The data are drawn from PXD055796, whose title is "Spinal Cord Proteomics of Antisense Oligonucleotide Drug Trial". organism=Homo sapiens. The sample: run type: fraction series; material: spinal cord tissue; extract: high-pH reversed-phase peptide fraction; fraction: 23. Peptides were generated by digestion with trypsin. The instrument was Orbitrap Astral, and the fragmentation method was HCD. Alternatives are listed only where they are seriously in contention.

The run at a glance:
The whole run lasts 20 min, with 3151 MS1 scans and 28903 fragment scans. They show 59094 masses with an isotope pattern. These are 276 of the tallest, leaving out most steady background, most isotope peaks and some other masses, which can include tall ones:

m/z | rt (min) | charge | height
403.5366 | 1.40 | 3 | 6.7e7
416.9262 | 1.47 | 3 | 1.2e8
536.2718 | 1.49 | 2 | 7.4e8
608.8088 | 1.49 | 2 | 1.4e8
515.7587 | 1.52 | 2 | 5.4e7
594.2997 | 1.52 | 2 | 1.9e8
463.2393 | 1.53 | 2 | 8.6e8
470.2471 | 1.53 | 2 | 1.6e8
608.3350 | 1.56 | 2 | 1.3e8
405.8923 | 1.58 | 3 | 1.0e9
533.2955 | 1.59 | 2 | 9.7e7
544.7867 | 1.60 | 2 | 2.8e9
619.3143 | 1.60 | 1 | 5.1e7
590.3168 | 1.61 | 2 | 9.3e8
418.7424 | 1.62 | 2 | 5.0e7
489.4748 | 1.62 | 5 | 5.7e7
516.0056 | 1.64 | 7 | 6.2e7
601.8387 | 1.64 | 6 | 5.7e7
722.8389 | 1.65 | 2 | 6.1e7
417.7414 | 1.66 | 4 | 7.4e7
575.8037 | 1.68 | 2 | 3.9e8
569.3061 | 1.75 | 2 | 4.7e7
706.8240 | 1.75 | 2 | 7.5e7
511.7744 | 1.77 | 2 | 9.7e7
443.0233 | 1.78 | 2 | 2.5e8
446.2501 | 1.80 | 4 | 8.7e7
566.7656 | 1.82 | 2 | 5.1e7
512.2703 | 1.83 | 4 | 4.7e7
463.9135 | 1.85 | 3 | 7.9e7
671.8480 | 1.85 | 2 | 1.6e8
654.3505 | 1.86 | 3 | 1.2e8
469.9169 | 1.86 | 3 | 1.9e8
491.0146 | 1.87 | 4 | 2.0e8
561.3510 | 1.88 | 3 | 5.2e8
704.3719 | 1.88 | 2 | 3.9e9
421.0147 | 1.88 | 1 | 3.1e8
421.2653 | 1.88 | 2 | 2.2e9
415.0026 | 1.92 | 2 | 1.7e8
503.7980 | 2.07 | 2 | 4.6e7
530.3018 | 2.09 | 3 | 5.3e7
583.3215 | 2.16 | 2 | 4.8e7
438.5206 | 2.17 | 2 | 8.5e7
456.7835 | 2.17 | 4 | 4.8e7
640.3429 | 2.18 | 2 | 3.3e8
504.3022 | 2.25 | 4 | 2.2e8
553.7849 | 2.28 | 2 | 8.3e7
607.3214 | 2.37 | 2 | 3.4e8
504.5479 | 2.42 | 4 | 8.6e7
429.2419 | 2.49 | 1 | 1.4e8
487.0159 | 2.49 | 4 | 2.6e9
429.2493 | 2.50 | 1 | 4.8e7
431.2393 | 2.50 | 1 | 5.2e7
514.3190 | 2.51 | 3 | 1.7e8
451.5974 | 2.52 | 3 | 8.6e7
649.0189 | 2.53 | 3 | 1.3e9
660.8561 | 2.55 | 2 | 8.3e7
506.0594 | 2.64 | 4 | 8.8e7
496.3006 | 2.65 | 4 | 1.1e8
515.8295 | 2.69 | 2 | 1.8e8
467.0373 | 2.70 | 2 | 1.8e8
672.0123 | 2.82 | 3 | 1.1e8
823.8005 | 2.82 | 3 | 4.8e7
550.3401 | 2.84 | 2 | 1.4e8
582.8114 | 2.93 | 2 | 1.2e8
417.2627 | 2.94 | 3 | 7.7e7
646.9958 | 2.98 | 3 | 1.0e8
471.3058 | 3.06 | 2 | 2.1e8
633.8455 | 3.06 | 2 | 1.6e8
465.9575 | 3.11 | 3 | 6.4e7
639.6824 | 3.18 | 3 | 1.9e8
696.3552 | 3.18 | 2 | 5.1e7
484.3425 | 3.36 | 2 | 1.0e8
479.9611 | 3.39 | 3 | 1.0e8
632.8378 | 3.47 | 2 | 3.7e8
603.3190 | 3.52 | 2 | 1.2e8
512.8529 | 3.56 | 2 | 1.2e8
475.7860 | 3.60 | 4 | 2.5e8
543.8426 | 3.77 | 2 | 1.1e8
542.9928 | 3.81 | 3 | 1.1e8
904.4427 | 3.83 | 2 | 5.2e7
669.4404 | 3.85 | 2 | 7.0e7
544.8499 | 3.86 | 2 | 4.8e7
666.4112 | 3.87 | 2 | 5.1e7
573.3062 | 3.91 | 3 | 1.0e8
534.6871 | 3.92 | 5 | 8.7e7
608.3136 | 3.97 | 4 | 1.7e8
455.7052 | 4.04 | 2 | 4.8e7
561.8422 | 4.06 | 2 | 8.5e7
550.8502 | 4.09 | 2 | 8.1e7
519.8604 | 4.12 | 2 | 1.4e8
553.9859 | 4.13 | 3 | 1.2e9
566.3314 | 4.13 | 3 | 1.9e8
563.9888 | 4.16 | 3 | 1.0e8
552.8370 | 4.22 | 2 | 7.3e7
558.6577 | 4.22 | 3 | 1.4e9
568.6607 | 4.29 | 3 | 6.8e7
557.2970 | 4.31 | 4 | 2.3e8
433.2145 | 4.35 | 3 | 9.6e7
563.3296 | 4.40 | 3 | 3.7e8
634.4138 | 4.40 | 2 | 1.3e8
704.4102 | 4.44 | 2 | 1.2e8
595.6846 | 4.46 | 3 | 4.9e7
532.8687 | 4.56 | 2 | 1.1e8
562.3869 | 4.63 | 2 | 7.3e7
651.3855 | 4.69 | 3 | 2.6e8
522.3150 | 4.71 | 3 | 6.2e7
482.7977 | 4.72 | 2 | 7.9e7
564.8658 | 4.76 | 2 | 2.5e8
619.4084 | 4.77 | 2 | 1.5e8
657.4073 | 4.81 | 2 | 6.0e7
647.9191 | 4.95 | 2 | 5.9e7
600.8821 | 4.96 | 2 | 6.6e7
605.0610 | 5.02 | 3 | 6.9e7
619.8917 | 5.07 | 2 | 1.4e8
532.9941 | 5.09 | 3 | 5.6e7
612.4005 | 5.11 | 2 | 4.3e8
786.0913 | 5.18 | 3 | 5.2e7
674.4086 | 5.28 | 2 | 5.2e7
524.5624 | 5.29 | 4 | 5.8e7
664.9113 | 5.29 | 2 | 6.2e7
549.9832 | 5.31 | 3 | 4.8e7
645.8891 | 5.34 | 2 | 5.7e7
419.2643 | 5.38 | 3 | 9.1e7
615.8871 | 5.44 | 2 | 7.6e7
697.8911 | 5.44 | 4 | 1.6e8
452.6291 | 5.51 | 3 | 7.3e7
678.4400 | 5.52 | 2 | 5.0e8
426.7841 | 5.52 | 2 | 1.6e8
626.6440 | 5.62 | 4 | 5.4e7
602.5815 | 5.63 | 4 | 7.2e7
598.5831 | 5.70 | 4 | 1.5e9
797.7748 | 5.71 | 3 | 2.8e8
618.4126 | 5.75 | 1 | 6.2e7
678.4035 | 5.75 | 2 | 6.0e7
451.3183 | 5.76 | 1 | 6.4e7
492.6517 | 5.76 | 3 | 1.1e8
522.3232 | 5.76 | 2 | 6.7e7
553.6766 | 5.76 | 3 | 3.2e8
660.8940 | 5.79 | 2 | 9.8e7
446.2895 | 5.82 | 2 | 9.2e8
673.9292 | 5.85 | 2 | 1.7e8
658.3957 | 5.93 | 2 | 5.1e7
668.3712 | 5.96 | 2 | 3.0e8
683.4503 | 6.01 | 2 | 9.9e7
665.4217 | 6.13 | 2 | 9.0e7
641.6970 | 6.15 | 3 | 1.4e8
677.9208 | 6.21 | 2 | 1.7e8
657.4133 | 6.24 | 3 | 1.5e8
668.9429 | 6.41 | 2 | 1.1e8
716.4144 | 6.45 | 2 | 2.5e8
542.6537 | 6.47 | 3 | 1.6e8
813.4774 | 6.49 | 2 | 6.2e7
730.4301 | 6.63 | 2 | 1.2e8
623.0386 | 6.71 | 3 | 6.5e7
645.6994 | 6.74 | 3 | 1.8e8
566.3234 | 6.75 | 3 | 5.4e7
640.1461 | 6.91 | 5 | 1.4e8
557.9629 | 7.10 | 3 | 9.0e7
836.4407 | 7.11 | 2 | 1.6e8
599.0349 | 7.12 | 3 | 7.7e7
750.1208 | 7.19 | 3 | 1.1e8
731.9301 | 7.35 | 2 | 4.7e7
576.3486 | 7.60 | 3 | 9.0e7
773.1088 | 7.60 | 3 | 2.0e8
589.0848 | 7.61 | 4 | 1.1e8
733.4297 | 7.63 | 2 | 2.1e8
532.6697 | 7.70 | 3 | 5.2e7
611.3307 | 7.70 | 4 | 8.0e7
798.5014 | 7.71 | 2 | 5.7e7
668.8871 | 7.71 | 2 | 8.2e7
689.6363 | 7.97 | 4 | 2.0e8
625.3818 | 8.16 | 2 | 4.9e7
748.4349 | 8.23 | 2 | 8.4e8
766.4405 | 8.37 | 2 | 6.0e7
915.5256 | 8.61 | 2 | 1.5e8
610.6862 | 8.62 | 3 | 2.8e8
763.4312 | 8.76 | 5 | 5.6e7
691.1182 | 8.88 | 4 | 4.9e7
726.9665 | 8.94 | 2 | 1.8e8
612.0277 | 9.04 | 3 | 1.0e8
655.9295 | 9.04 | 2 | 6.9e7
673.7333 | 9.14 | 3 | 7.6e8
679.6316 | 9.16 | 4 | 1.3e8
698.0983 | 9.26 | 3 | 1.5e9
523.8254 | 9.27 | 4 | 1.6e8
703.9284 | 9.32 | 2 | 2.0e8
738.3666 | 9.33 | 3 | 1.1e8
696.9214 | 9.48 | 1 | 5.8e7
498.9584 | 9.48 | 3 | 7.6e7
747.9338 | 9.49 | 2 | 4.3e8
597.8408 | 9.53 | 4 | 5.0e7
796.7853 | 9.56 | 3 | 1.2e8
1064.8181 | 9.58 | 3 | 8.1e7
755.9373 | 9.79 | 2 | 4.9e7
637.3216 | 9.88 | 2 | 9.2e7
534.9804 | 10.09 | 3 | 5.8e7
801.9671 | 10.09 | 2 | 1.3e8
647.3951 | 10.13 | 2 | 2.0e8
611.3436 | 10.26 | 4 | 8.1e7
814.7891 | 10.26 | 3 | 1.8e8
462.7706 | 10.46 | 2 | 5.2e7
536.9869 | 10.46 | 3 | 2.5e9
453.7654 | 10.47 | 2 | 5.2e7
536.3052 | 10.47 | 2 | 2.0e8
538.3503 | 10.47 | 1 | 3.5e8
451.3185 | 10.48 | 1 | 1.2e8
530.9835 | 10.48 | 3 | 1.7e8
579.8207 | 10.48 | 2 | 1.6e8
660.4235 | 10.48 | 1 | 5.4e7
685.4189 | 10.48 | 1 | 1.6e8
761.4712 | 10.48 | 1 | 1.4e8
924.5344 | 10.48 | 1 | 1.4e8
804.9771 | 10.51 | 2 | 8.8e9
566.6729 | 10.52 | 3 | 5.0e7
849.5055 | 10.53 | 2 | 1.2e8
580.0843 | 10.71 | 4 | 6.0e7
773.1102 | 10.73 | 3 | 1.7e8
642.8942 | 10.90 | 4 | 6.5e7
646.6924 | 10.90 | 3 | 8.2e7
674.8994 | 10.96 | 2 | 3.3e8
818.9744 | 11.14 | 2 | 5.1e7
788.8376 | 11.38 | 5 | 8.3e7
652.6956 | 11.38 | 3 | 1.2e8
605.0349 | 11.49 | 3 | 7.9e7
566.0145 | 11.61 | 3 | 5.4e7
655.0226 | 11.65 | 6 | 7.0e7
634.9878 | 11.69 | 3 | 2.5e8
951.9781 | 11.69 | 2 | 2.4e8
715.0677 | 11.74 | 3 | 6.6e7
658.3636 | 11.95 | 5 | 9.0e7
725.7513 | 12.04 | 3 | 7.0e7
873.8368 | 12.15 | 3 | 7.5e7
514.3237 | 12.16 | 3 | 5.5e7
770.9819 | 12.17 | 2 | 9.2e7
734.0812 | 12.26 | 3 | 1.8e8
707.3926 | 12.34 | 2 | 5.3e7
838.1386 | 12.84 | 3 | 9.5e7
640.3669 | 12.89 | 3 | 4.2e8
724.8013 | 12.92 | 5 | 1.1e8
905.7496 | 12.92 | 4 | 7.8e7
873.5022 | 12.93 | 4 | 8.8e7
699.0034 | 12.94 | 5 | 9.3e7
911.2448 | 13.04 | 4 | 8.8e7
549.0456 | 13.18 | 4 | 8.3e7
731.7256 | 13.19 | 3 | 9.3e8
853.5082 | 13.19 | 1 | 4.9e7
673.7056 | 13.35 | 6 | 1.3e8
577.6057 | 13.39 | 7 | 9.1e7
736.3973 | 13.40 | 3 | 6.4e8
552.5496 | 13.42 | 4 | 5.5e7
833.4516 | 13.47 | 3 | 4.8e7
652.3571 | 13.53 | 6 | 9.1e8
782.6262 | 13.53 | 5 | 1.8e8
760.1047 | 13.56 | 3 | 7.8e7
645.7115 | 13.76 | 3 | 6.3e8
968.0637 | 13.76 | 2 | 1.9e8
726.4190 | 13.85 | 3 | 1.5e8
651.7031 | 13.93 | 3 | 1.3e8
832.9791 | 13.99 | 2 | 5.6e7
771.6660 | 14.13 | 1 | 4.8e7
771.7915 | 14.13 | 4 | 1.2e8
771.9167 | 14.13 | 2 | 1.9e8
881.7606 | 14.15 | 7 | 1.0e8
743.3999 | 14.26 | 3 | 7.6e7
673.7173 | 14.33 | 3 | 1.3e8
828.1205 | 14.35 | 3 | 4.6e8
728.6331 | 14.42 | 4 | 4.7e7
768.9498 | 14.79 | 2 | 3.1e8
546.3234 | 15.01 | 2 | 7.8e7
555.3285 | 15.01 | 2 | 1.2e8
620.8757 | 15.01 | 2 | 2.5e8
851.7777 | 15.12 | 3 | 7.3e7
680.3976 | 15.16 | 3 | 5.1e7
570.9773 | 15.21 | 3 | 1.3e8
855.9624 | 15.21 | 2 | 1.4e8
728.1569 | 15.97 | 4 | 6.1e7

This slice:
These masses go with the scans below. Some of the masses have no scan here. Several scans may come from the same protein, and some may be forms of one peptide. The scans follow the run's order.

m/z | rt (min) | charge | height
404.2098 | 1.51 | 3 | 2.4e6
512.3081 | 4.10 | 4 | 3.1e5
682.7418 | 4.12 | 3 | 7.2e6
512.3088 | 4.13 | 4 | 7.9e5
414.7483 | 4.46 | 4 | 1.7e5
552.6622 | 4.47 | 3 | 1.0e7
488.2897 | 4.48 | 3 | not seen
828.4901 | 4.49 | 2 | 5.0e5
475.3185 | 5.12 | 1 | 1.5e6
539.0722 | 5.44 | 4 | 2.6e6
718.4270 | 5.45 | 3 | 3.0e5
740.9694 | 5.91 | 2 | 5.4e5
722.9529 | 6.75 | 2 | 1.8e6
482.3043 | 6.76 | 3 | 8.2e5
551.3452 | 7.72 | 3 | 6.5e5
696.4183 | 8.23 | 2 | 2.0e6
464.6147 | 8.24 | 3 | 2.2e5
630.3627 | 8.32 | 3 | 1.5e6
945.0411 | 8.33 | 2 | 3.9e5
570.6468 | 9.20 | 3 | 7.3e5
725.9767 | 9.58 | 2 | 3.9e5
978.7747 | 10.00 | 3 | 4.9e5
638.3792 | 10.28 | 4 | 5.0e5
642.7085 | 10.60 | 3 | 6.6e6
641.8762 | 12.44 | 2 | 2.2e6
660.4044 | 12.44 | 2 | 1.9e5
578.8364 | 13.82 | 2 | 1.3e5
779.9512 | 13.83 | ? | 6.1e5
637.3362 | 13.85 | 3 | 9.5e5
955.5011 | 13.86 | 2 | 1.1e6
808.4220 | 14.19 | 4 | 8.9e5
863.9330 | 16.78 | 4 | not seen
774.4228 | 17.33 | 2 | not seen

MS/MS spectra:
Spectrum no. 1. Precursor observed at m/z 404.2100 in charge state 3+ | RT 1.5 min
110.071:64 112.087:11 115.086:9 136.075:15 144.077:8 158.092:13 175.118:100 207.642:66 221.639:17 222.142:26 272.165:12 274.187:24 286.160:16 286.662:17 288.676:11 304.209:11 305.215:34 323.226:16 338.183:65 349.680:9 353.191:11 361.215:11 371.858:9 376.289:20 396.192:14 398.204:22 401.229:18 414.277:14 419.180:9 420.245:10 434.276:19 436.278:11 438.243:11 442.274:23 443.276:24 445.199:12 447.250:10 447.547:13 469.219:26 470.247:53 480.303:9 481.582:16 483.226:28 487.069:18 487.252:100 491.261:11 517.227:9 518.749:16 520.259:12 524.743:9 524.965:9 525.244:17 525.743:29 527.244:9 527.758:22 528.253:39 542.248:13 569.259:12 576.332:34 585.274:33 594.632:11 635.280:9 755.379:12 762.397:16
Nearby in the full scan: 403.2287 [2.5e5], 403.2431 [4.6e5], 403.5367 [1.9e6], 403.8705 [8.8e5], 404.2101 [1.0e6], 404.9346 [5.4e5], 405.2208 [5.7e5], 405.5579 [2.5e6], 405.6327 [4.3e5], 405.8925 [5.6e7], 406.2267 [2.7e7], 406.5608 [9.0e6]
Explained peaks: 112.087 -> immonium R-17, 158.092 -> y1-17, 175.118 -> y1, 274.187 -> y2, 288.676 -> b2(2+), 305.215 -> whole tag, 396.192 -> y6(2+), 398.204 -> precursor-18(3+), 420.245 -> b1, 469.219 -> b5(2+), 518.749 -> b6(2+), 520.259 -> y4, 576.332 -> b2, 635.280 -> y5
Putative IDs:
* [+304.2071]-DRDDMVR | strong

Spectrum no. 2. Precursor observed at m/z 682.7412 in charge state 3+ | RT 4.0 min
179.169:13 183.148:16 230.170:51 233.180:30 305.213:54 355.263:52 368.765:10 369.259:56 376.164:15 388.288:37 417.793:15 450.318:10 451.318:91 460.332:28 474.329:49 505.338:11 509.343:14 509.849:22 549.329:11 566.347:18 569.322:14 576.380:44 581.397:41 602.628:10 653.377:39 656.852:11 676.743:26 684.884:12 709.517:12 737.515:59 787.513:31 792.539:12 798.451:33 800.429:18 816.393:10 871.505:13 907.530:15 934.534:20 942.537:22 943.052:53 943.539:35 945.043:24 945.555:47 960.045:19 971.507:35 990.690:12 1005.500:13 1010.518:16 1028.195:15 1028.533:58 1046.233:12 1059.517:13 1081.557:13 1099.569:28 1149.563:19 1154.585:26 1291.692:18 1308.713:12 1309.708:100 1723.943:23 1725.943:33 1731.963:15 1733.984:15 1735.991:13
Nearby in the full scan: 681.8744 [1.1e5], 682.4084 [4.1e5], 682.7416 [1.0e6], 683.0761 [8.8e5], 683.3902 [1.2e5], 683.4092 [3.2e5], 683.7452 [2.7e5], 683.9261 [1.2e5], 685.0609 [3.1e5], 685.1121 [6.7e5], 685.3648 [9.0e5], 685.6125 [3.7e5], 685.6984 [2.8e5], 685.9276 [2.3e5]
Explained peaks: 305.213 -> whole tag, 369.259 -> b1(2+), 417.793 -> b2(2+), 451.318 -> y1, 474.329 -> b3(2+), 509.849 -> b4(2+), 566.347 -> y2, 653.377 -> y3, 676.743 -> precursor-18(3+), 709.517 -> a1, 737.515 -> b1, 798.451 -> b11(2+), 971.507 -> y7, 1010.518 -> y8-18, 1028.533 -> y8, 1081.557 -> y9-18, 1099.569 -> y9, 1291.692 -> y11-18, 1309.708 -> y11
Putative IDs:
* [+304.2071]-K[+304.2071]PIAGGGGFSDK[+304.2071] | very strong

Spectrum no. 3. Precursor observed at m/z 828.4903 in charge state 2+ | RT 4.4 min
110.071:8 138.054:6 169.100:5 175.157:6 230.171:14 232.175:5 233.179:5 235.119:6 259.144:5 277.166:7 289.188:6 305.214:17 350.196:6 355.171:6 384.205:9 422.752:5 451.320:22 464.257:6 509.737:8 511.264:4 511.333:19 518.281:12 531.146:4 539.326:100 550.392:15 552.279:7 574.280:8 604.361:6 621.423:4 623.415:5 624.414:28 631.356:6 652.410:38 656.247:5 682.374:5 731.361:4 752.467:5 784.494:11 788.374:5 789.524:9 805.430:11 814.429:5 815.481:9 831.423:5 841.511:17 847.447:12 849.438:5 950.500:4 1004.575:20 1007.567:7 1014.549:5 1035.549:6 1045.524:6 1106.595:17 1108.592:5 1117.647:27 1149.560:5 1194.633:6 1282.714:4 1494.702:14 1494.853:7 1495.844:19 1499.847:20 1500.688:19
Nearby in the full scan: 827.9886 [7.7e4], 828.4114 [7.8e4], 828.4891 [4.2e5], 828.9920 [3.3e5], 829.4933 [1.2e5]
Explained peaks: 110.071 -> immonium H, 305.214 -> whole tag, 451.320 -> y1, 511.333 -> a2, 518.281 -> b6(2+), 539.326 -> b2, 550.392 -> y2, 621.423 -> y3, 624.414 -> a3, 652.410 -> b3, 784.494 -> y4, 815.481 -> b4, 841.511 -> y5, 1004.575 -> y6, 1007.567 -> a6, 1035.549 -> b6, 1106.595 -> b7, 1117.647 -> y7
Putative IDs:
* [+304.2071]-PHIYGYAVK[+304.2071] | very strong

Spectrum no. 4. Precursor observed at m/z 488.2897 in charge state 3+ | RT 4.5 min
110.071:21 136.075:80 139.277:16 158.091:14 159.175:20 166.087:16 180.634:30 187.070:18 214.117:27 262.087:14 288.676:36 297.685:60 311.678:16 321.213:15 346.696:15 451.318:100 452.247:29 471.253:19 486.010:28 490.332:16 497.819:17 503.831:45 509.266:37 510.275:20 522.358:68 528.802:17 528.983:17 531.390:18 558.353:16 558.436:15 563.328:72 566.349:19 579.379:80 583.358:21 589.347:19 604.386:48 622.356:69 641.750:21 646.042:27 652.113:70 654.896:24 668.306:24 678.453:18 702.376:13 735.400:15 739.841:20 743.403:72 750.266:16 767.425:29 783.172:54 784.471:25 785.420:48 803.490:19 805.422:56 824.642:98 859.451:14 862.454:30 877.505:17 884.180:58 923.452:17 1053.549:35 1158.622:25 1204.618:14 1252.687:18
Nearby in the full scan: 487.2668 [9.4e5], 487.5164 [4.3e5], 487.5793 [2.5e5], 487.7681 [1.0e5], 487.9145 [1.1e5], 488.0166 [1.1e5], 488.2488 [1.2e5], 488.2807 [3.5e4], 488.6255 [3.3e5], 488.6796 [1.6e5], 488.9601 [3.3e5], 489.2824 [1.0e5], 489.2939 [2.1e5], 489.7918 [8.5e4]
Explained peaks: 136.075 -> immonium Y, 451.318 -> y1, 452.247 -> b1, 509.266 -> b2, 522.358 -> y2, 579.379 -> y3, 622.356 -> b3, 678.453 -> y4, 785.420 -> b4, 877.505 -> b6-64
Putative IDs:
* [+304.2071]-M[+15.9949]GIYVGAK[+304.2071] | very strong

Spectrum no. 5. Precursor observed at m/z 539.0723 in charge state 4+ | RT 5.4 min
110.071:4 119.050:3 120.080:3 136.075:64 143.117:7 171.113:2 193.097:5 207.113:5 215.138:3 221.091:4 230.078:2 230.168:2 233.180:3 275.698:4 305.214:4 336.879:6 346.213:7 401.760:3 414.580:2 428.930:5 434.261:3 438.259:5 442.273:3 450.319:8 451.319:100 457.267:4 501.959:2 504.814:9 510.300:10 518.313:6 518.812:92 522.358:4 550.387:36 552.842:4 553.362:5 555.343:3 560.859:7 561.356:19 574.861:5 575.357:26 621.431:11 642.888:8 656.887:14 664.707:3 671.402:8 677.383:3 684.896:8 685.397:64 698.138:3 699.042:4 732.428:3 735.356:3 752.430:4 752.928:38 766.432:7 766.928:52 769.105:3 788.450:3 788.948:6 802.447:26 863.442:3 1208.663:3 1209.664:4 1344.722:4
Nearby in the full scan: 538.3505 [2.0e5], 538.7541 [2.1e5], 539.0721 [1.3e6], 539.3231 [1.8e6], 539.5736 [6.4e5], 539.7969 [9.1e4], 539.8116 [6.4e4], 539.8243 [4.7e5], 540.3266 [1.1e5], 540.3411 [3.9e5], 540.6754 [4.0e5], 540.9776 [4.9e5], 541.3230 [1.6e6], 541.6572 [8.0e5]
Relative to scan 3, the neutral mass is about 497.29 Da heavier. Shared peaks include scan 3's y1, y2 and y3. Moved by the same mass, divided by the ion's charge: that scan's b6(2+) to 766.928 (b10(2+) here).
Explained peaks: 110.071 -> immonium H, 136.075 -> immonium Y, 143.117 -> internal AV-28, 171.113 -> internal AV, 193.097 -> internal YG-28, 221.091 -> internal YG, 275.698 -> y2(2+), 305.214 -> whole tag, 346.213 -> b6(3+), 401.760 -> b4(2+), 434.261 -> b1, 438.259 -> b8(3+), 451.319 -> y1, 457.267 -> b9(3+), 510.300 -> b6-17(2+), 518.812 -> b6(2+), 550.387 -> y2, 575.357 -> b7(2+), 621.431 -> y3, 656.887 -> b8(2+), 685.397 -> b9(2+), 766.928 -> b10(2+), 802.447 -> b11(2+)
Putative IDs:
* [+304.2071]-ELVRPHIYGYAVK[+304.2071] | very strong

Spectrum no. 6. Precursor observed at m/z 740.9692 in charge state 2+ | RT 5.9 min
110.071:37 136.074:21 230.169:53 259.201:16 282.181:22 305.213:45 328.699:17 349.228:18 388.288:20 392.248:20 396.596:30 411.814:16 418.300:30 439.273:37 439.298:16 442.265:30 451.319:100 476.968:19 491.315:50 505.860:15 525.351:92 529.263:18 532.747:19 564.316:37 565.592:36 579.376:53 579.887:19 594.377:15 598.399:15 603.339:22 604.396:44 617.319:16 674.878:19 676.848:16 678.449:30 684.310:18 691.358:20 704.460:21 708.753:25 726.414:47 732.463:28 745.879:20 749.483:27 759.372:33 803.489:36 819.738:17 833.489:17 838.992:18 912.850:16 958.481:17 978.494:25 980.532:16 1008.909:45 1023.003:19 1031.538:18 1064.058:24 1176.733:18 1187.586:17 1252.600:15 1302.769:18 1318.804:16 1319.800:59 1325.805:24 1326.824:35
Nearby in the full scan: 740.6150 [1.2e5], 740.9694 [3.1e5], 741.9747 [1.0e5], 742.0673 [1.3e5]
Explained peaks: 305.213 -> whole tag, 392.248 -> b1, 439.273 -> y5(2+), 451.319 -> y1, 491.315 -> b2, 579.376 -> y2, 604.396 -> b3, 678.449 -> y3, 704.460 -> a4, 732.463 -> b4, 749.483 -> y4, 803.489 -> b5
Putative IDs:
* [+304.2071]-SVLQAVQK[+304.2071] | moderate
* [+304.2071]-SVIQAVQK[+304.2071] | very weak

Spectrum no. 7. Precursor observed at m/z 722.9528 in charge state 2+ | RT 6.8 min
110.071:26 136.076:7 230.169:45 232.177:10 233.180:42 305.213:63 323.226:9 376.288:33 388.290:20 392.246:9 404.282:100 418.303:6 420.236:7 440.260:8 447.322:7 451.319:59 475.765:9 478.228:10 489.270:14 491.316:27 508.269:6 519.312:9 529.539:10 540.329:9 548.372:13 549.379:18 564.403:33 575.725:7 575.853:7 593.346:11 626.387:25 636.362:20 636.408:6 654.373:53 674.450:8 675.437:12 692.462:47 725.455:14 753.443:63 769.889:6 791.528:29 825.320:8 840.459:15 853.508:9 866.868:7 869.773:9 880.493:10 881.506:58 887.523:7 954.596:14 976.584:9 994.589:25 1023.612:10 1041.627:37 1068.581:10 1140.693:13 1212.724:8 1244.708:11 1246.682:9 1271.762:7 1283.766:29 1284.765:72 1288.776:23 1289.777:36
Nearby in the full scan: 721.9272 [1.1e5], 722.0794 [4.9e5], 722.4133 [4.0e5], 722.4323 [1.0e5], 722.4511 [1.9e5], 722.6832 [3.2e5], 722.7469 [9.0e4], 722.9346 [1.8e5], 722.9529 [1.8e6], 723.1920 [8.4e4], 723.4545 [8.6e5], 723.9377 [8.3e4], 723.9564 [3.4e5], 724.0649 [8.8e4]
Explained peaks: 136.076 -> immonium Y, 305.213 -> whole tag, 376.288 -> a1, 404.282 -> b1, 451.319 -> y1, 478.228 -> internal SYVQ, 491.316 -> b2, 564.403 -> y2, 626.387 -> a3, 636.362 -> b3-18, 654.373 -> b3, 674.450 -> y3-18, 675.437 -> y3-17, 692.462 -> y3, 725.455 -> a4, 753.443 -> b4, 791.528 -> y4, 853.508 -> a5, 881.506 -> b5, 954.596 -> y5, 976.584 -> b6-18, 994.589 -> b6, 1023.612 -> y6-18, 1041.627 -> y6
Putative IDs:
* [+304.2071]-VSYVQLK[+304.2071] | very strong

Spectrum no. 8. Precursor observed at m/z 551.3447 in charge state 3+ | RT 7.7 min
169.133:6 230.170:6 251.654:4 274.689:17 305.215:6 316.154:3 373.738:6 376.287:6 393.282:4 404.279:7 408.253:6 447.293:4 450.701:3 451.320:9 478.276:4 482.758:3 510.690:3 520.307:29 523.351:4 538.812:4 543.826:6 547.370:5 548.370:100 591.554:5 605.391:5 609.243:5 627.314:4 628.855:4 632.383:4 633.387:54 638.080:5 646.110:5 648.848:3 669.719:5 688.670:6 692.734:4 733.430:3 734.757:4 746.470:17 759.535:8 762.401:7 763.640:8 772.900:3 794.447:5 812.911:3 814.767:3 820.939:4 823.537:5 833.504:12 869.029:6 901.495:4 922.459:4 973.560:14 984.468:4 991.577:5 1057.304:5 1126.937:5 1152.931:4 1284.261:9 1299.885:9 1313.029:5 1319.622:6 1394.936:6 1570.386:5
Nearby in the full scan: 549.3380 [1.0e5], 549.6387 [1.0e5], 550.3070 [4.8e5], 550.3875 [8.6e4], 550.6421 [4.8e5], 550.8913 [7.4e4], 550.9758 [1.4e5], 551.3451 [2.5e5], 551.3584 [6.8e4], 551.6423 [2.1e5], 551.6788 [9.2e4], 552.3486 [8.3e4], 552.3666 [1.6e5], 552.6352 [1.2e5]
Explained peaks: 274.689 -> y2(2+), 305.215 -> whole tag, 451.320 -> y1, 520.307 -> b2, 548.370 -> y2, 605.391 -> a3, 633.387 -> b3, 746.470 -> b4, 833.504 -> b5, 973.560 -> b7-18, 991.577 -> b7
Putative IDs:
* [+304.2071]-SQILSGTLPK[+304.2071] | moderate
* [+304.2071]-SQLLSGTLPK[+304.2071] | very weak

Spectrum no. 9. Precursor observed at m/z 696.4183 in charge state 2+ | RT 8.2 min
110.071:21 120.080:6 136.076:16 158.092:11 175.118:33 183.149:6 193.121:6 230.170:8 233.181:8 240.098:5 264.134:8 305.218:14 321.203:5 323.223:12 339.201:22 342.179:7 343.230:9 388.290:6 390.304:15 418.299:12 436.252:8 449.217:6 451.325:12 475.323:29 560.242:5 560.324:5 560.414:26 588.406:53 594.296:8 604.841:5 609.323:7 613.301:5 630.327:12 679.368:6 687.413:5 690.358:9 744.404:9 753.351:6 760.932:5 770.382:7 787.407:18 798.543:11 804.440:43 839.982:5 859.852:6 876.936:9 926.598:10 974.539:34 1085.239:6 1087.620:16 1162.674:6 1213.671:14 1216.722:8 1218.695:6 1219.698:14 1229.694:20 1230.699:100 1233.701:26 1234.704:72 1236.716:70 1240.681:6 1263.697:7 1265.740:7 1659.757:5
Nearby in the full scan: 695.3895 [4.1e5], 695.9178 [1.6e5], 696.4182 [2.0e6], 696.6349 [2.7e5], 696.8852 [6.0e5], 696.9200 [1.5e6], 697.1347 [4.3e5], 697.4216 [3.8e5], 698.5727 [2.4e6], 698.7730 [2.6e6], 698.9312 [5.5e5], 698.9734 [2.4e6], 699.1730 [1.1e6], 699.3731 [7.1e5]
Explained peaks: 136.076 -> immonium Y, 158.092 -> y1-17, 175.118 -> y1, 339.201 -> internal PLQ, 390.304 -> a1, 418.299 -> b1, 449.217 -> y3-17, 475.323 -> b2, 560.414 -> a3, 588.406 -> b3, 594.296 -> y4, 630.327 -> internal PLQQY, 687.413 -> precursor-18(2+), 690.358 -> y5-17, 787.407 -> y6-17, 798.543 -> b5, 804.440 -> y6, 926.598 -> b6, 974.539 -> y8
Putative IDs:
* [+304.2071]-LGLPLQQYR | very strong

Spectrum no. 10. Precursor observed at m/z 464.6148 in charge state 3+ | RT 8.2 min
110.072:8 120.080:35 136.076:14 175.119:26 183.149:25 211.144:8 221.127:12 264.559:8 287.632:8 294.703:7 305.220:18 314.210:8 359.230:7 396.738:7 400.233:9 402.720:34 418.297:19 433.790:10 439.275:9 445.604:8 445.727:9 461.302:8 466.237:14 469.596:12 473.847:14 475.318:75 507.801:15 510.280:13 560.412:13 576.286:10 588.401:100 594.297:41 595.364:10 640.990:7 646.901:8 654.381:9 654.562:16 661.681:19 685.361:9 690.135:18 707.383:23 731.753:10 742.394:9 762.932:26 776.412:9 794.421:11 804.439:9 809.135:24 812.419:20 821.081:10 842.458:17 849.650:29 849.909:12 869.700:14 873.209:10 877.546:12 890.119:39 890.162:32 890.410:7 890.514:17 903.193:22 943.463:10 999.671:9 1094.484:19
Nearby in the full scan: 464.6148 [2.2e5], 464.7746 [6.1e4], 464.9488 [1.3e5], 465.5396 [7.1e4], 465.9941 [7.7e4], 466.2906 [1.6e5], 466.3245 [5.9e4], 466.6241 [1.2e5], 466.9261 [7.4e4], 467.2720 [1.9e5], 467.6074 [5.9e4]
Same neutral mass as scan 9, in a different charge state and at about the same time. Shared peaks include that scan's b1, b2, b3, y1, y4 and y6.
Explained peaks: 136.076 -> immonium Y, 175.119 -> y1, 402.720 -> y6(2+), 418.297 -> b1, 466.237 -> y3, 475.318 -> b2, 560.412 -> a3, 576.286 -> y4-18, 588.401 -> b3, 594.297 -> y4, 707.383 -> y5, 804.439 -> y6
Putative IDs:
* [+304.2071]-LGLPLQQYR | very strong

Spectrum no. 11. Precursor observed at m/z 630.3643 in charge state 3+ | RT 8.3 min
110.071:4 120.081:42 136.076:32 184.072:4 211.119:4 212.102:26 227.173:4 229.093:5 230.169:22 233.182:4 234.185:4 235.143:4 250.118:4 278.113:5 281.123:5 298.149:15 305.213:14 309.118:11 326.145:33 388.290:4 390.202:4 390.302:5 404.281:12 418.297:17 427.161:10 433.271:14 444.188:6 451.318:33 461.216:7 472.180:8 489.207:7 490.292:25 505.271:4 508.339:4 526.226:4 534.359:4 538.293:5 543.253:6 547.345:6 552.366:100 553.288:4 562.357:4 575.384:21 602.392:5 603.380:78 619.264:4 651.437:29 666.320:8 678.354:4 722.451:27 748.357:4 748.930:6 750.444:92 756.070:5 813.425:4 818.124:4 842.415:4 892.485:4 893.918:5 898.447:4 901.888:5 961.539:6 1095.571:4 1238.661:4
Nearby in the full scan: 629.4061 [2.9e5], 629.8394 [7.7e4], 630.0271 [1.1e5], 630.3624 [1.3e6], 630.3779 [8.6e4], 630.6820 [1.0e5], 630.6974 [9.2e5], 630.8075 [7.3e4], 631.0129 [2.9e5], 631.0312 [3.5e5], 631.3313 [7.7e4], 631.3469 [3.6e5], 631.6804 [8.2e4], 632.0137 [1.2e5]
Explained peaks: 120.081 -> immonium F, 136.076 -> immonium Y, 212.102 -> internal PN, 229.093 -> internal NN, 250.118 -> internal NY-28, 278.113 -> internal NY, 305.213 -> whole tag, 326.145 -> internal PNN, 433.271 -> b1, 451.318 -> y1, 489.207 -> internal PNNY, 490.292 -> b2, 534.359 -> y2-18, 552.366 -> y2, 575.384 -> a3, 603.380 -> b3, 651.437 -> y3, 722.451 -> a4, 750.444 -> b4, 961.539 -> b6
Putative IDs:
* [+304.2071]-QGLFPNNYVTK[+304.2071] | very strong

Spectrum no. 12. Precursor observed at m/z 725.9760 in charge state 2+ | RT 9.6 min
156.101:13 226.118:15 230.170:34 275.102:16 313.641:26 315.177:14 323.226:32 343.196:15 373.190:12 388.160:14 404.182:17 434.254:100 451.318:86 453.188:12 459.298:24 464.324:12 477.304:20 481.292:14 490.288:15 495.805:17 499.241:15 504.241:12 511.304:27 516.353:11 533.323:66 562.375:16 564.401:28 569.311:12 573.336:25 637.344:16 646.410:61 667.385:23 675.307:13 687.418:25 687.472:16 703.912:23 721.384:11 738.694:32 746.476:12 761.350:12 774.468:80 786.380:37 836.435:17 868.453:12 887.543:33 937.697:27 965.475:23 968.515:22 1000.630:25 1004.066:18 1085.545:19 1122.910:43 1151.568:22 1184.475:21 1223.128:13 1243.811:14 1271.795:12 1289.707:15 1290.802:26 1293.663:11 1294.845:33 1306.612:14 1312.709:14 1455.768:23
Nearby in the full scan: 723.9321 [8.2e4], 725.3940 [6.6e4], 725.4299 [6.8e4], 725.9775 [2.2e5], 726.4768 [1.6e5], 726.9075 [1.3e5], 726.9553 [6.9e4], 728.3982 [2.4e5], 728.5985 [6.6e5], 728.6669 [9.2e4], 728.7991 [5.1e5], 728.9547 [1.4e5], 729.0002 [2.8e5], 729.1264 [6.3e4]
Explained peaks: 434.254 -> b1, 451.318 -> y1, 533.323 -> b2, 564.401 -> y2, 646.410 -> b3, 774.468 -> b4, 887.543 -> b5, 1000.630 -> b6
Putative IDs:
* [+304.2071]-EVIQILK[+304.2071] | weak
* [+304.2071]-EVIQLIK[+304.2071] | weak

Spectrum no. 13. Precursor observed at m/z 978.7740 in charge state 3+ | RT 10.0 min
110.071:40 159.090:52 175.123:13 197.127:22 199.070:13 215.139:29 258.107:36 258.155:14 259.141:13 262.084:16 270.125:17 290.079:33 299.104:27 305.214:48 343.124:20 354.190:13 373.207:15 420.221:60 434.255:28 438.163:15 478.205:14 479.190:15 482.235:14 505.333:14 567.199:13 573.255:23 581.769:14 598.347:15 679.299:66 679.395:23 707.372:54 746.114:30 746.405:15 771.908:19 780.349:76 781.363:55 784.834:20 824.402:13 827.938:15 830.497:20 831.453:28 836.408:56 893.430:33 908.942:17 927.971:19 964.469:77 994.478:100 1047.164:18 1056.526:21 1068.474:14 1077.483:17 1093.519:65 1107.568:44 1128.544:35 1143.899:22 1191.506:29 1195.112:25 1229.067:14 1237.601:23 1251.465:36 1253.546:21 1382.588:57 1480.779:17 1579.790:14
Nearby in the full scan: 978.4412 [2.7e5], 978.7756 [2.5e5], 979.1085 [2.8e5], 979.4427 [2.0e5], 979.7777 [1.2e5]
Explained peaks: 159.090 -> immonium W, 197.127 -> internal IT-18, 215.139 -> internal IT, 258.107 -> internal EQ, 258.155 -> y2-18, 259.141 -> y2-17, 262.084 -> internal C[+57.0215]E-28, 290.079 -> internal C[+57.0215]E, 305.214 -> whole tag, 373.207 -> internal TITG, 420.221 -> y4, 434.255 -> b1, 679.299 -> y7, 707.372 -> b3, 780.349 -> y8, 836.408 -> b4, 893.430 -> y9, 964.469 -> b5, 994.478 -> y10, 1093.519 -> b6, 1107.568 -> y11, 1253.546 -> b7, 1382.588 -> b8
Putative IDs:
* [+304.2071]-ELC[+57.0215]EQEC[+57.0215]EWEEITITGSDGSTR as its M+1 isotope | very strong

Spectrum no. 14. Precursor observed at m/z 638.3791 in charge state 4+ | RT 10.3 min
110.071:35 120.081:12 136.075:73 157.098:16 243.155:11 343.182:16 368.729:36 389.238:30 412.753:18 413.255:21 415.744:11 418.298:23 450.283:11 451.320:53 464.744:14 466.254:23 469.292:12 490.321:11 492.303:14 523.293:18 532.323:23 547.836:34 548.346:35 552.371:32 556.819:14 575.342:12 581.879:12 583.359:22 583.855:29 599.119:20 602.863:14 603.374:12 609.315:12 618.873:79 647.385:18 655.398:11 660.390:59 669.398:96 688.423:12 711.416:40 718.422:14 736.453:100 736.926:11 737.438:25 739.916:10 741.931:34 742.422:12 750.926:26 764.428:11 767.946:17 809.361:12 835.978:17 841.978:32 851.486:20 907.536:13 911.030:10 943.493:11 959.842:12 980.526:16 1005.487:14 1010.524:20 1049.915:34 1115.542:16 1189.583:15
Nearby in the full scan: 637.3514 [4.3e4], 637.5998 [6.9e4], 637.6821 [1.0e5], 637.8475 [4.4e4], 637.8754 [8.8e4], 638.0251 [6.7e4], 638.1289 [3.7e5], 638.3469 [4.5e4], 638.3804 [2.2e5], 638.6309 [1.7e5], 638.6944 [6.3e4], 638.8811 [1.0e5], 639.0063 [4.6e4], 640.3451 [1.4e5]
Explained peaks: 136.075 -> immonium Y, 368.729 -> y4(2+), 451.320 -> y1, 490.321 -> b3(2+), 547.836 -> b4(2+), 552.371 -> y2, 583.359 -> b5(2+), 618.873 -> b6(2+), 660.390 -> b7-18(2+), 669.398 -> b7(2+), 736.453 -> y4, 741.931 -> b8-18(2+), 742.422 -> b8-17(2+), 750.926 -> b8(2+), 841.978 -> b10-18(2+), 907.536 -> b11(2+)
Putative IDs:
* [+304.2071]-K[+304.2071]LEDAATYLSLPSTK[+304.2071] as its M+1 isotope | very strong

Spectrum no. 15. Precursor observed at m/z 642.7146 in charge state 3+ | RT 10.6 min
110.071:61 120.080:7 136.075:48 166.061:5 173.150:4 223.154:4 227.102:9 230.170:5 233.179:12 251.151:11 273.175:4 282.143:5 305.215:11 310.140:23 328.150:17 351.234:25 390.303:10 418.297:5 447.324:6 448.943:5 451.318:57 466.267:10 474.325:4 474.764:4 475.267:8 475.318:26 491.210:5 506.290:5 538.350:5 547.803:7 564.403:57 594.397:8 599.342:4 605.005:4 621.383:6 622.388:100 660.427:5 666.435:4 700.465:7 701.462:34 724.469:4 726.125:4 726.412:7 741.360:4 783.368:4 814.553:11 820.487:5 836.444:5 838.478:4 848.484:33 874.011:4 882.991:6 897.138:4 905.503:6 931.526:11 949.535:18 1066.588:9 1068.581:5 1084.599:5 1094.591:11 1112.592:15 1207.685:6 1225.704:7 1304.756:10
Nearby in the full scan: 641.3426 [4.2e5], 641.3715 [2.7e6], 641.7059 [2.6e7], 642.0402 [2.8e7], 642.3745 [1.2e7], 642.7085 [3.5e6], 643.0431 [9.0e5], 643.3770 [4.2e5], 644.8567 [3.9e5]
Explained peaks: 110.071 -> immonium H, 120.080 -> immonium F, 136.075 -> immonium Y, 223.154 -> internal IH-28, 227.102 -> internal PE, 251.151 -> internal IH, 305.215 -> whole tag, 310.140 -> internal PET-18, 328.150 -> internal PET, 351.234 -> y3(2+), 447.324 -> a2, 451.318 -> y1, 475.318 -> b2, 491.210 -> internal PETY, 564.403 -> y2, 594.397 -> a3, 622.388 -> b3, 701.462 -> y3, 726.412 -> y9(2+), 741.360 -> internal PETYIH, 814.553 -> y4, 820.487 -> a5, 848.484 -> b5, 931.526 -> b6-18, 949.535 -> b6, 1084.599 -> a7, 1094.591 -> b7-18, 1112.592 -> b7, 1304.756 -> y8
Putative IDs:
* [+304.2071]-GIFPETYIHLK[+304.2071] | very strong

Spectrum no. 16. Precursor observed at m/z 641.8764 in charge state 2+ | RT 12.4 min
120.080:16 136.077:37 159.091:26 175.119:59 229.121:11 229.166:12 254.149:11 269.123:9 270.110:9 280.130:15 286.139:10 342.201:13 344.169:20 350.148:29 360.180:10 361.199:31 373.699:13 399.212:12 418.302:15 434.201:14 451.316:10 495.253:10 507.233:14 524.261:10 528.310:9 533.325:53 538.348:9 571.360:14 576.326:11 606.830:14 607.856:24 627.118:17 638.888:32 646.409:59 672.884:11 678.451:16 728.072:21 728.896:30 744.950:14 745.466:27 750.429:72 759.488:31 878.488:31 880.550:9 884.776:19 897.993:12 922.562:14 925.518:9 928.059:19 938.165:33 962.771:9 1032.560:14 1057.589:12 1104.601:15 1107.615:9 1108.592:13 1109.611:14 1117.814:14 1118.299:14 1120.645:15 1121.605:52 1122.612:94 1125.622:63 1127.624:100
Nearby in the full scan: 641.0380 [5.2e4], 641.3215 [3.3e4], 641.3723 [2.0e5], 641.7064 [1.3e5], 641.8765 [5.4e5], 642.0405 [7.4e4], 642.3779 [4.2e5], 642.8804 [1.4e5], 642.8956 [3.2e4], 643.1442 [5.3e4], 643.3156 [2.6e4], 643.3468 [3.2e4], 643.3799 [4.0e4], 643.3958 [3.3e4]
Explained peaks: 136.077 -> immonium Y, 159.091 -> immonium W, 175.119 -> y1, 342.201 -> internal DLL, 344.169 -> y2-17, 361.199 -> y2, 418.302 -> b1, 507.233 -> y3-17, 524.261 -> y3, 533.325 -> b2, 646.409 -> b3, 750.429 -> y5, 759.488 -> b4, 922.562 -> b5
Putative IDs:
* [+304.2071]-IDLLYWR | very strong

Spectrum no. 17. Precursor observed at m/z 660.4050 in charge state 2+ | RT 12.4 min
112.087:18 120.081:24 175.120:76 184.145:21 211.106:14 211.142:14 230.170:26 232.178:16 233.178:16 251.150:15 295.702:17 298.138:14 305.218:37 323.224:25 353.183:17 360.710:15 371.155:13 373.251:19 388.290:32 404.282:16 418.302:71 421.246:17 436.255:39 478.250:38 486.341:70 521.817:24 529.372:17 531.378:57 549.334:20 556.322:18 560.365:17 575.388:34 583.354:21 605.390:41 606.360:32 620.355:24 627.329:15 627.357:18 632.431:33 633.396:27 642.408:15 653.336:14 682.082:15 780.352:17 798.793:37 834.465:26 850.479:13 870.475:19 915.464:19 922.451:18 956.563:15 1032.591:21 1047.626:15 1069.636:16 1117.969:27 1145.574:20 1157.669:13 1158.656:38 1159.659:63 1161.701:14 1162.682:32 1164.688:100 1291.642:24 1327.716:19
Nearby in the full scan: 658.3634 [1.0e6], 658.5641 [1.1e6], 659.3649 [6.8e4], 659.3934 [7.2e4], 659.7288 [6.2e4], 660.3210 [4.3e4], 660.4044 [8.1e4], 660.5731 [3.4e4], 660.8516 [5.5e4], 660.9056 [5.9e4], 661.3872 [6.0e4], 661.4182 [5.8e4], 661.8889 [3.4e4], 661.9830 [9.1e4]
Explained peaks: 112.087 -> immonium R-17, 175.120 -> y1, 373.251 -> y3, 436.255 -> b1, 486.341 -> y4, 549.334 -> b2, 583.354 -> y5-18, 606.360 -> b3, 834.465 -> b5
Putative IDs:
* [+304.2071]-MLGLDLVVR | very strong

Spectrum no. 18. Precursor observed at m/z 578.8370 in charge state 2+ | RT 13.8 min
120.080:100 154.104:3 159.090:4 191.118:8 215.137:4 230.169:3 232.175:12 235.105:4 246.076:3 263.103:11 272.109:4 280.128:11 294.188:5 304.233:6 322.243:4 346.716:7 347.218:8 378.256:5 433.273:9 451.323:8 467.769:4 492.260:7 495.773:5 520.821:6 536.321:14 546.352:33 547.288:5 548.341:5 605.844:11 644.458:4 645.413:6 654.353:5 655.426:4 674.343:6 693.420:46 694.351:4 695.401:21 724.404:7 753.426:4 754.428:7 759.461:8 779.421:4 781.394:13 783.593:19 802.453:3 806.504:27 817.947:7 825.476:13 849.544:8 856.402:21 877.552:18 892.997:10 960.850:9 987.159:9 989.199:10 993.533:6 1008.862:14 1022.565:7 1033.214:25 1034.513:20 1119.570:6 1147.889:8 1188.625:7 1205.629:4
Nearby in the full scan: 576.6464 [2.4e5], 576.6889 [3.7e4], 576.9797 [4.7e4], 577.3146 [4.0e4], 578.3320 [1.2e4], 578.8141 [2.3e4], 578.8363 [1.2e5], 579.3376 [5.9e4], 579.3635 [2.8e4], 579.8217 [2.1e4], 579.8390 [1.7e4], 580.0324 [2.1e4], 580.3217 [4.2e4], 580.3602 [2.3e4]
Explained peaks: 120.080 -> immonium F, 263.103 -> y2-17, 280.128 -> y2, 433.273 -> b1, 546.352 -> b2, 693.420 -> b3, 724.404 -> y6, 806.504 -> b4, 849.544 -> a5, 877.552 -> b5
Putative IDs:
* [+304.2071]-QLFLAFN | strong

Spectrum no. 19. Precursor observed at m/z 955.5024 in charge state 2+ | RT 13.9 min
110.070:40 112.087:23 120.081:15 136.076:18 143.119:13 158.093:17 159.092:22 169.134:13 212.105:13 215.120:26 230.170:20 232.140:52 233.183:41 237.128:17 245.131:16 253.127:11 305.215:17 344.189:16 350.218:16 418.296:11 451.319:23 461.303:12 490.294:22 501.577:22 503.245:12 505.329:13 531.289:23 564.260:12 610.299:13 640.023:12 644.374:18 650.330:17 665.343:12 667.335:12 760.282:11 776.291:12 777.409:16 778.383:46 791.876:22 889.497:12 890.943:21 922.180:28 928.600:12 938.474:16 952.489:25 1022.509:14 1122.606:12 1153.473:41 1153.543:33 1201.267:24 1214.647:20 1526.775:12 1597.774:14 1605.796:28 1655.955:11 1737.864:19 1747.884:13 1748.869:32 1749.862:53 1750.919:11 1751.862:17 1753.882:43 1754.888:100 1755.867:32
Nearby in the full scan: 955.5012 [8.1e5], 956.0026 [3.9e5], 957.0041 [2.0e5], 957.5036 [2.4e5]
Explained peaks: 112.087 -> immonium R-17, 158.093 -> y1-17, 232.140 -> y2, 305.215 -> whole tag, 490.294 -> b2, 531.289 -> y5, 644.374 -> y6, 650.330 -> b3, 778.383 -> b4, 1022.509 -> b6, 1153.543 -> b7
Putative IDs:
* [+304.2071]-NAC[+57.0215]QMLMILGLEGR | very strong

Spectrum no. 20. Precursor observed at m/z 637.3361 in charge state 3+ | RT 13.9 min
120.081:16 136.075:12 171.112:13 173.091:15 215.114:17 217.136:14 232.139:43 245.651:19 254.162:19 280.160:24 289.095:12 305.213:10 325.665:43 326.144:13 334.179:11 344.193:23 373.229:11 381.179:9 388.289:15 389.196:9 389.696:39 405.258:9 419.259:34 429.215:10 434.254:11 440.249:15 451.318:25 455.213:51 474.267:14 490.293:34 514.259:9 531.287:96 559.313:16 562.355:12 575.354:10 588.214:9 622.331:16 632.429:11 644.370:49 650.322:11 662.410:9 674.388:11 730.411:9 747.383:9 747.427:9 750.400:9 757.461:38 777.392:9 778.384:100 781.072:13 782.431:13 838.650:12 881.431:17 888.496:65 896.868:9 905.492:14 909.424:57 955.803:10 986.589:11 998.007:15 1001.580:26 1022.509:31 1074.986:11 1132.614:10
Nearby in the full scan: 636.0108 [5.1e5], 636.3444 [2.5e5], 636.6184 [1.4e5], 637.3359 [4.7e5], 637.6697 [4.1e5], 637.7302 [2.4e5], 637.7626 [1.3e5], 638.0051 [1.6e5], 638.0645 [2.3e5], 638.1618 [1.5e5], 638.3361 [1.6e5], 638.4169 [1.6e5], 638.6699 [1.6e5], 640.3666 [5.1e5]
Same neutral mass as scan 19, in a different charge state and at about the same time. Shared peaks include scan 19's b2, b3, b4, b6, y2, y5 and y6.
Explained peaks: 171.112 -> internal LG, 215.114 -> y2-17, 232.139 -> y2, 289.095 -> internal C[+57.0215]Q, 305.213 -> whole tag, 419.259 -> b1, 474.267 -> y4, 490.293 -> b2, 514.259 -> y5-17, 531.287 -> y5, 622.331 -> a3, 644.370 -> y6, 650.322 -> b3, 757.461 -> y7, 778.384 -> b4, 881.431 -> a5, 888.496 -> y8, 909.424 -> b5, 1001.580 -> y9, 1022.509 -> b6, 1132.614 -> y10
Putative IDs:
* [+304.2071]-NAC[+57.0215]QMLMILGLEGR | very strong

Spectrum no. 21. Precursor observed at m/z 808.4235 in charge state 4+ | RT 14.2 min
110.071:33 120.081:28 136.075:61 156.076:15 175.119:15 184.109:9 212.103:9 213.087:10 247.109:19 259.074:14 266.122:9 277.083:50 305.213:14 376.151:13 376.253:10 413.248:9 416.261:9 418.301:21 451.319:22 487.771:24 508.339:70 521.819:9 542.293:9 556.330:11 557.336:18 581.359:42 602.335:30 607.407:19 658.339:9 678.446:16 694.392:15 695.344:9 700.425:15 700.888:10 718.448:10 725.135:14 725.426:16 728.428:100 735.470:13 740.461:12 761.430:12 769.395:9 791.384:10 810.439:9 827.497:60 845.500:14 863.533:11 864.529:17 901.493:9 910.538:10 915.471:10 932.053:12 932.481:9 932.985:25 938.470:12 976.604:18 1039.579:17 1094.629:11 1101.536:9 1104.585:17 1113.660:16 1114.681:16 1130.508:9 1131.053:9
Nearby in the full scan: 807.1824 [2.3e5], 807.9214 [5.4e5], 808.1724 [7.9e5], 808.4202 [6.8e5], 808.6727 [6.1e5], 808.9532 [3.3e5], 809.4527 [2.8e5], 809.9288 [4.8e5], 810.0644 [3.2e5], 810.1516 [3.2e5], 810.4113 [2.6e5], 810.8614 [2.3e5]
Explained peaks: 110.071 -> immonium H, 120.081 -> immonium F, 136.075 -> immonium Y, 247.109 -> internal VM[+15.9949], 259.074 -> internal M[+15.9949]E-18, 277.083 -> internal M[+15.9949]E, 305.213 -> whole tag, 376.151 -> internal VM[+15.9949]E, 418.301 -> b1, 451.319 -> y1, 508.339 -> y2, 557.336 -> y7(2+), 581.359 -> b2, 607.407 -> y3, 700.425 -> a3, 718.448 -> y4-17, 728.428 -> b3, 735.470 -> y4, 827.497 -> b4, 863.533 -> y5, 864.529 -> y5 13C, 910.538 -> b5-64, 932.481 -> y14(2+), 932.985 -> y14(2+) 13C, 976.604 -> y6, 1039.579 -> b6-64, 1113.660 -> y7
Putative IDs:
* [+304.2071]-LYFVM[+15.9949]EYVNGGDLMYHIQQVGK[+304.2071] as its M+2 isotope | strong

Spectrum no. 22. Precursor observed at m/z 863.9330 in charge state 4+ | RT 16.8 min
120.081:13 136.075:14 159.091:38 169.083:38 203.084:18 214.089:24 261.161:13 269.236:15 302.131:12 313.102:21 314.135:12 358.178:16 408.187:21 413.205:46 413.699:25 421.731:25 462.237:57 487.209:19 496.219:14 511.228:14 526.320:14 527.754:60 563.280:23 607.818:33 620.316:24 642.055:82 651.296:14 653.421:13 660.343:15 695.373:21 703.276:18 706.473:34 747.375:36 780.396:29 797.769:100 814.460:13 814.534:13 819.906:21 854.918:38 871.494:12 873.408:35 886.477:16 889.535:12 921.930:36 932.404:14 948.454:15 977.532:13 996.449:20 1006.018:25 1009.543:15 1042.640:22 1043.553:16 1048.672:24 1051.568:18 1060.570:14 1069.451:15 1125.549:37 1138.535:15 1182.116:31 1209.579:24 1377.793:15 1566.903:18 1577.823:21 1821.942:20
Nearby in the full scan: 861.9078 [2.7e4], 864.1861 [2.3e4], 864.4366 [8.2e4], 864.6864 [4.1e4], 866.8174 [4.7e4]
Explained peaks: 421.731 -> y8-18(2+), 660.343 -> y6, 747.375 -> y7, 1043.553 -> y10-17, 1060.570 -> y10, 1125.549 -> b8
Putative IDs:
* [+304.2071]-MGMEAVMALLEATPDTPAC[+57.0215]VVTLSGNQSVR | weak

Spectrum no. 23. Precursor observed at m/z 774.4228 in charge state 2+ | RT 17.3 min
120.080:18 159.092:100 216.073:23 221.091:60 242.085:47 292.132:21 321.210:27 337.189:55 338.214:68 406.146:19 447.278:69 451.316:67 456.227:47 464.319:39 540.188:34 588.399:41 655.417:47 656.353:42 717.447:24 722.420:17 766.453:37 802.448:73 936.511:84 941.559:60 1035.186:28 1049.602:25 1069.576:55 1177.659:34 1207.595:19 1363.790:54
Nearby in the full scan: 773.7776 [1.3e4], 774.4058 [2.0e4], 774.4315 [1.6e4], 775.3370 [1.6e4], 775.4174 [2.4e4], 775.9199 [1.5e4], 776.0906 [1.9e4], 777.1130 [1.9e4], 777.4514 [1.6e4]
Explained peaks: nothing assigned
Putative IDs: unassigned

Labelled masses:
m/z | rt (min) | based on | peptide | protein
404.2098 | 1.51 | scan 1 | [+304.2071]-DRDDMVR | ATP2B4 (or a close relative)
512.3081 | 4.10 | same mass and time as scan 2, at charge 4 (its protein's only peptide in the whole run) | [+304.2071]-K[+304.2071]PIAGGGGFSDK[+304.2071] | CD99L2 (rests on one peptide)
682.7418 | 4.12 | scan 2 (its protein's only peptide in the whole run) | [+304.2071]-K[+304.2071]PIAGGGGFSDK[+304.2071] | CD99L2 (rests on one peptide)
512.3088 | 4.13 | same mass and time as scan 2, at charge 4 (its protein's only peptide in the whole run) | [+304.2071]-K[+304.2071]PIAGGGGFSDK[+304.2071] | CD99L2 (rests on one peptide)
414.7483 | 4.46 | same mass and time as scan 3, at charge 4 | [+304.2071]-PHIYGYAVK[+304.2071] | TMT1A
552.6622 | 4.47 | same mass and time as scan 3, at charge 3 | [+304.2071]-PHIYGYAVK[+304.2071] | TMT1A
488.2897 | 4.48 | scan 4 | [+304.2071]-M[+15.9949]GIYVGAK[+304.2071] | PFKL (or a close relative)
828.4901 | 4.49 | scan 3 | [+304.2071]-PHIYGYAVK[+304.2071] | TMT1A
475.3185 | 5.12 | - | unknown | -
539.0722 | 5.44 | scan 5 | [+304.2071]-ELVRPHIYGYAVK[+304.2071] | TMT1A
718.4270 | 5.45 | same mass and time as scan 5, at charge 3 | [+304.2071]-ELVRPHIYGYAVK[+304.2071] | TMT1A
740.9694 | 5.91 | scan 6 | [+304.2071]-SVLQAVQK[+304.2071] (I or L uncertain) | RTN1 (or a close relative)
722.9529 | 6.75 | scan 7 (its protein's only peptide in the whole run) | [+304.2071]-VSYVQLK[+304.2071] | DSP (rests on one peptide)
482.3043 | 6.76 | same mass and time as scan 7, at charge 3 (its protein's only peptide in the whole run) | [+304.2071]-VSYVQLK[+304.2071] | DSP (rests on one peptide)
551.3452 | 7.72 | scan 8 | [+304.2071]-SQILSGTLPK[+304.2071] (I or L uncertain) | DOCK5 (or a close relative)
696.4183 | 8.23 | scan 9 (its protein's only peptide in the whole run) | [+304.2071]-LGLPLQQYR | SSH3 (rests on one peptide)
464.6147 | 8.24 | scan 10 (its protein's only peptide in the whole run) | [+304.2071]-LGLPLQQYR | SSH3 (rests on one peptide)
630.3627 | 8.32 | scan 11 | [+304.2071]-QGLFPNNYVTK[+304.2071] | MYO1E
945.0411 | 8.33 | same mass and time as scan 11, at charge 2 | [+304.2071]-QGLFPNNYVTK[+304.2071] | MYO1E
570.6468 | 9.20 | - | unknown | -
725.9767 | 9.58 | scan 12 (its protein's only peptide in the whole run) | [+304.2071]-EVIQILK[+304.2071] (I or L uncertain) | SLC8A2 (or a close relative) (rests on one peptide)
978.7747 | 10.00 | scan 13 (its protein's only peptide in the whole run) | [+304.2071]-ELC[+57.0215]EQEC[+57.0215]EWEEITITGSDGSTR as its M+1 isotope | DSP (rests on one peptide)
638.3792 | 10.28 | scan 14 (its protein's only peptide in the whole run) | [+304.2071]-K[+304.2071]LEDAATYLSLPSTK[+304.2071] as its M+1 isotope | DOCK1 (rests on one peptide)
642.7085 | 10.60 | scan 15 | [+304.2071]-GIFPETYIHLK[+304.2071] | DOCK5
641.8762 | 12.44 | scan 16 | [+304.2071]-IDLLYWR | RTN1 (or a close relative)
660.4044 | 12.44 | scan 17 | [+304.2071]-MLGLDLVVR | DOCK5
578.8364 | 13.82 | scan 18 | [+304.2071]-QLFLAFN | DOCK5
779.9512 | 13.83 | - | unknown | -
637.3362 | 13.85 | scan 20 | [+304.2071]-NAC[+57.0215]QMLMILGLEGR | CUL3
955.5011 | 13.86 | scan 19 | [+304.2071]-NAC[+57.0215]QMLMILGLEGR | CUL3
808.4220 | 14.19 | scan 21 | [+304.2071]-LYFVM[+15.9949]EYVNGGDLMYHIQQVGK[+304.2071] as its M+2 isotope | PRKCA
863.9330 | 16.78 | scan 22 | [+304.2071]-MGMEAVMALLEATPDTPAC[+57.0215]VVTLSGNQSVR (uncertain) | PFKL, if the peptide is right
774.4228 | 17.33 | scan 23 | unknown | -

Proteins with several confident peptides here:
- Scans 3 and 5: 2 peptides of Thiol S-methyltransferase TMT1A (TMT1A, Q9H8H3). These scans cover residues 232-244 of its 244 residues.
- Scans 6 and 16: 2 peptides of Isoform RTN1-C of Reticulon-1 (RTN1, Q16799-3). These scans cover residues 22-28 and 75-82 of its 208 residues. Each could also come from a close relative.
- Scans 7 and 13: 2 peptides of Desmoplakin (DSP, P15924). These scans cover residues 2181-2187 and 2495-2516 of its 2871 residues.
- Scans 8, 15, 17 and 18: 4 peptides of Dedicator of cytokinesis protein 5 (DOCK5, Q9H7D0). These scans cover residues 57-67, 129-138, 158-166 and 793-799 of its 1870 residues. 1 of the peptides could also come from a close relative.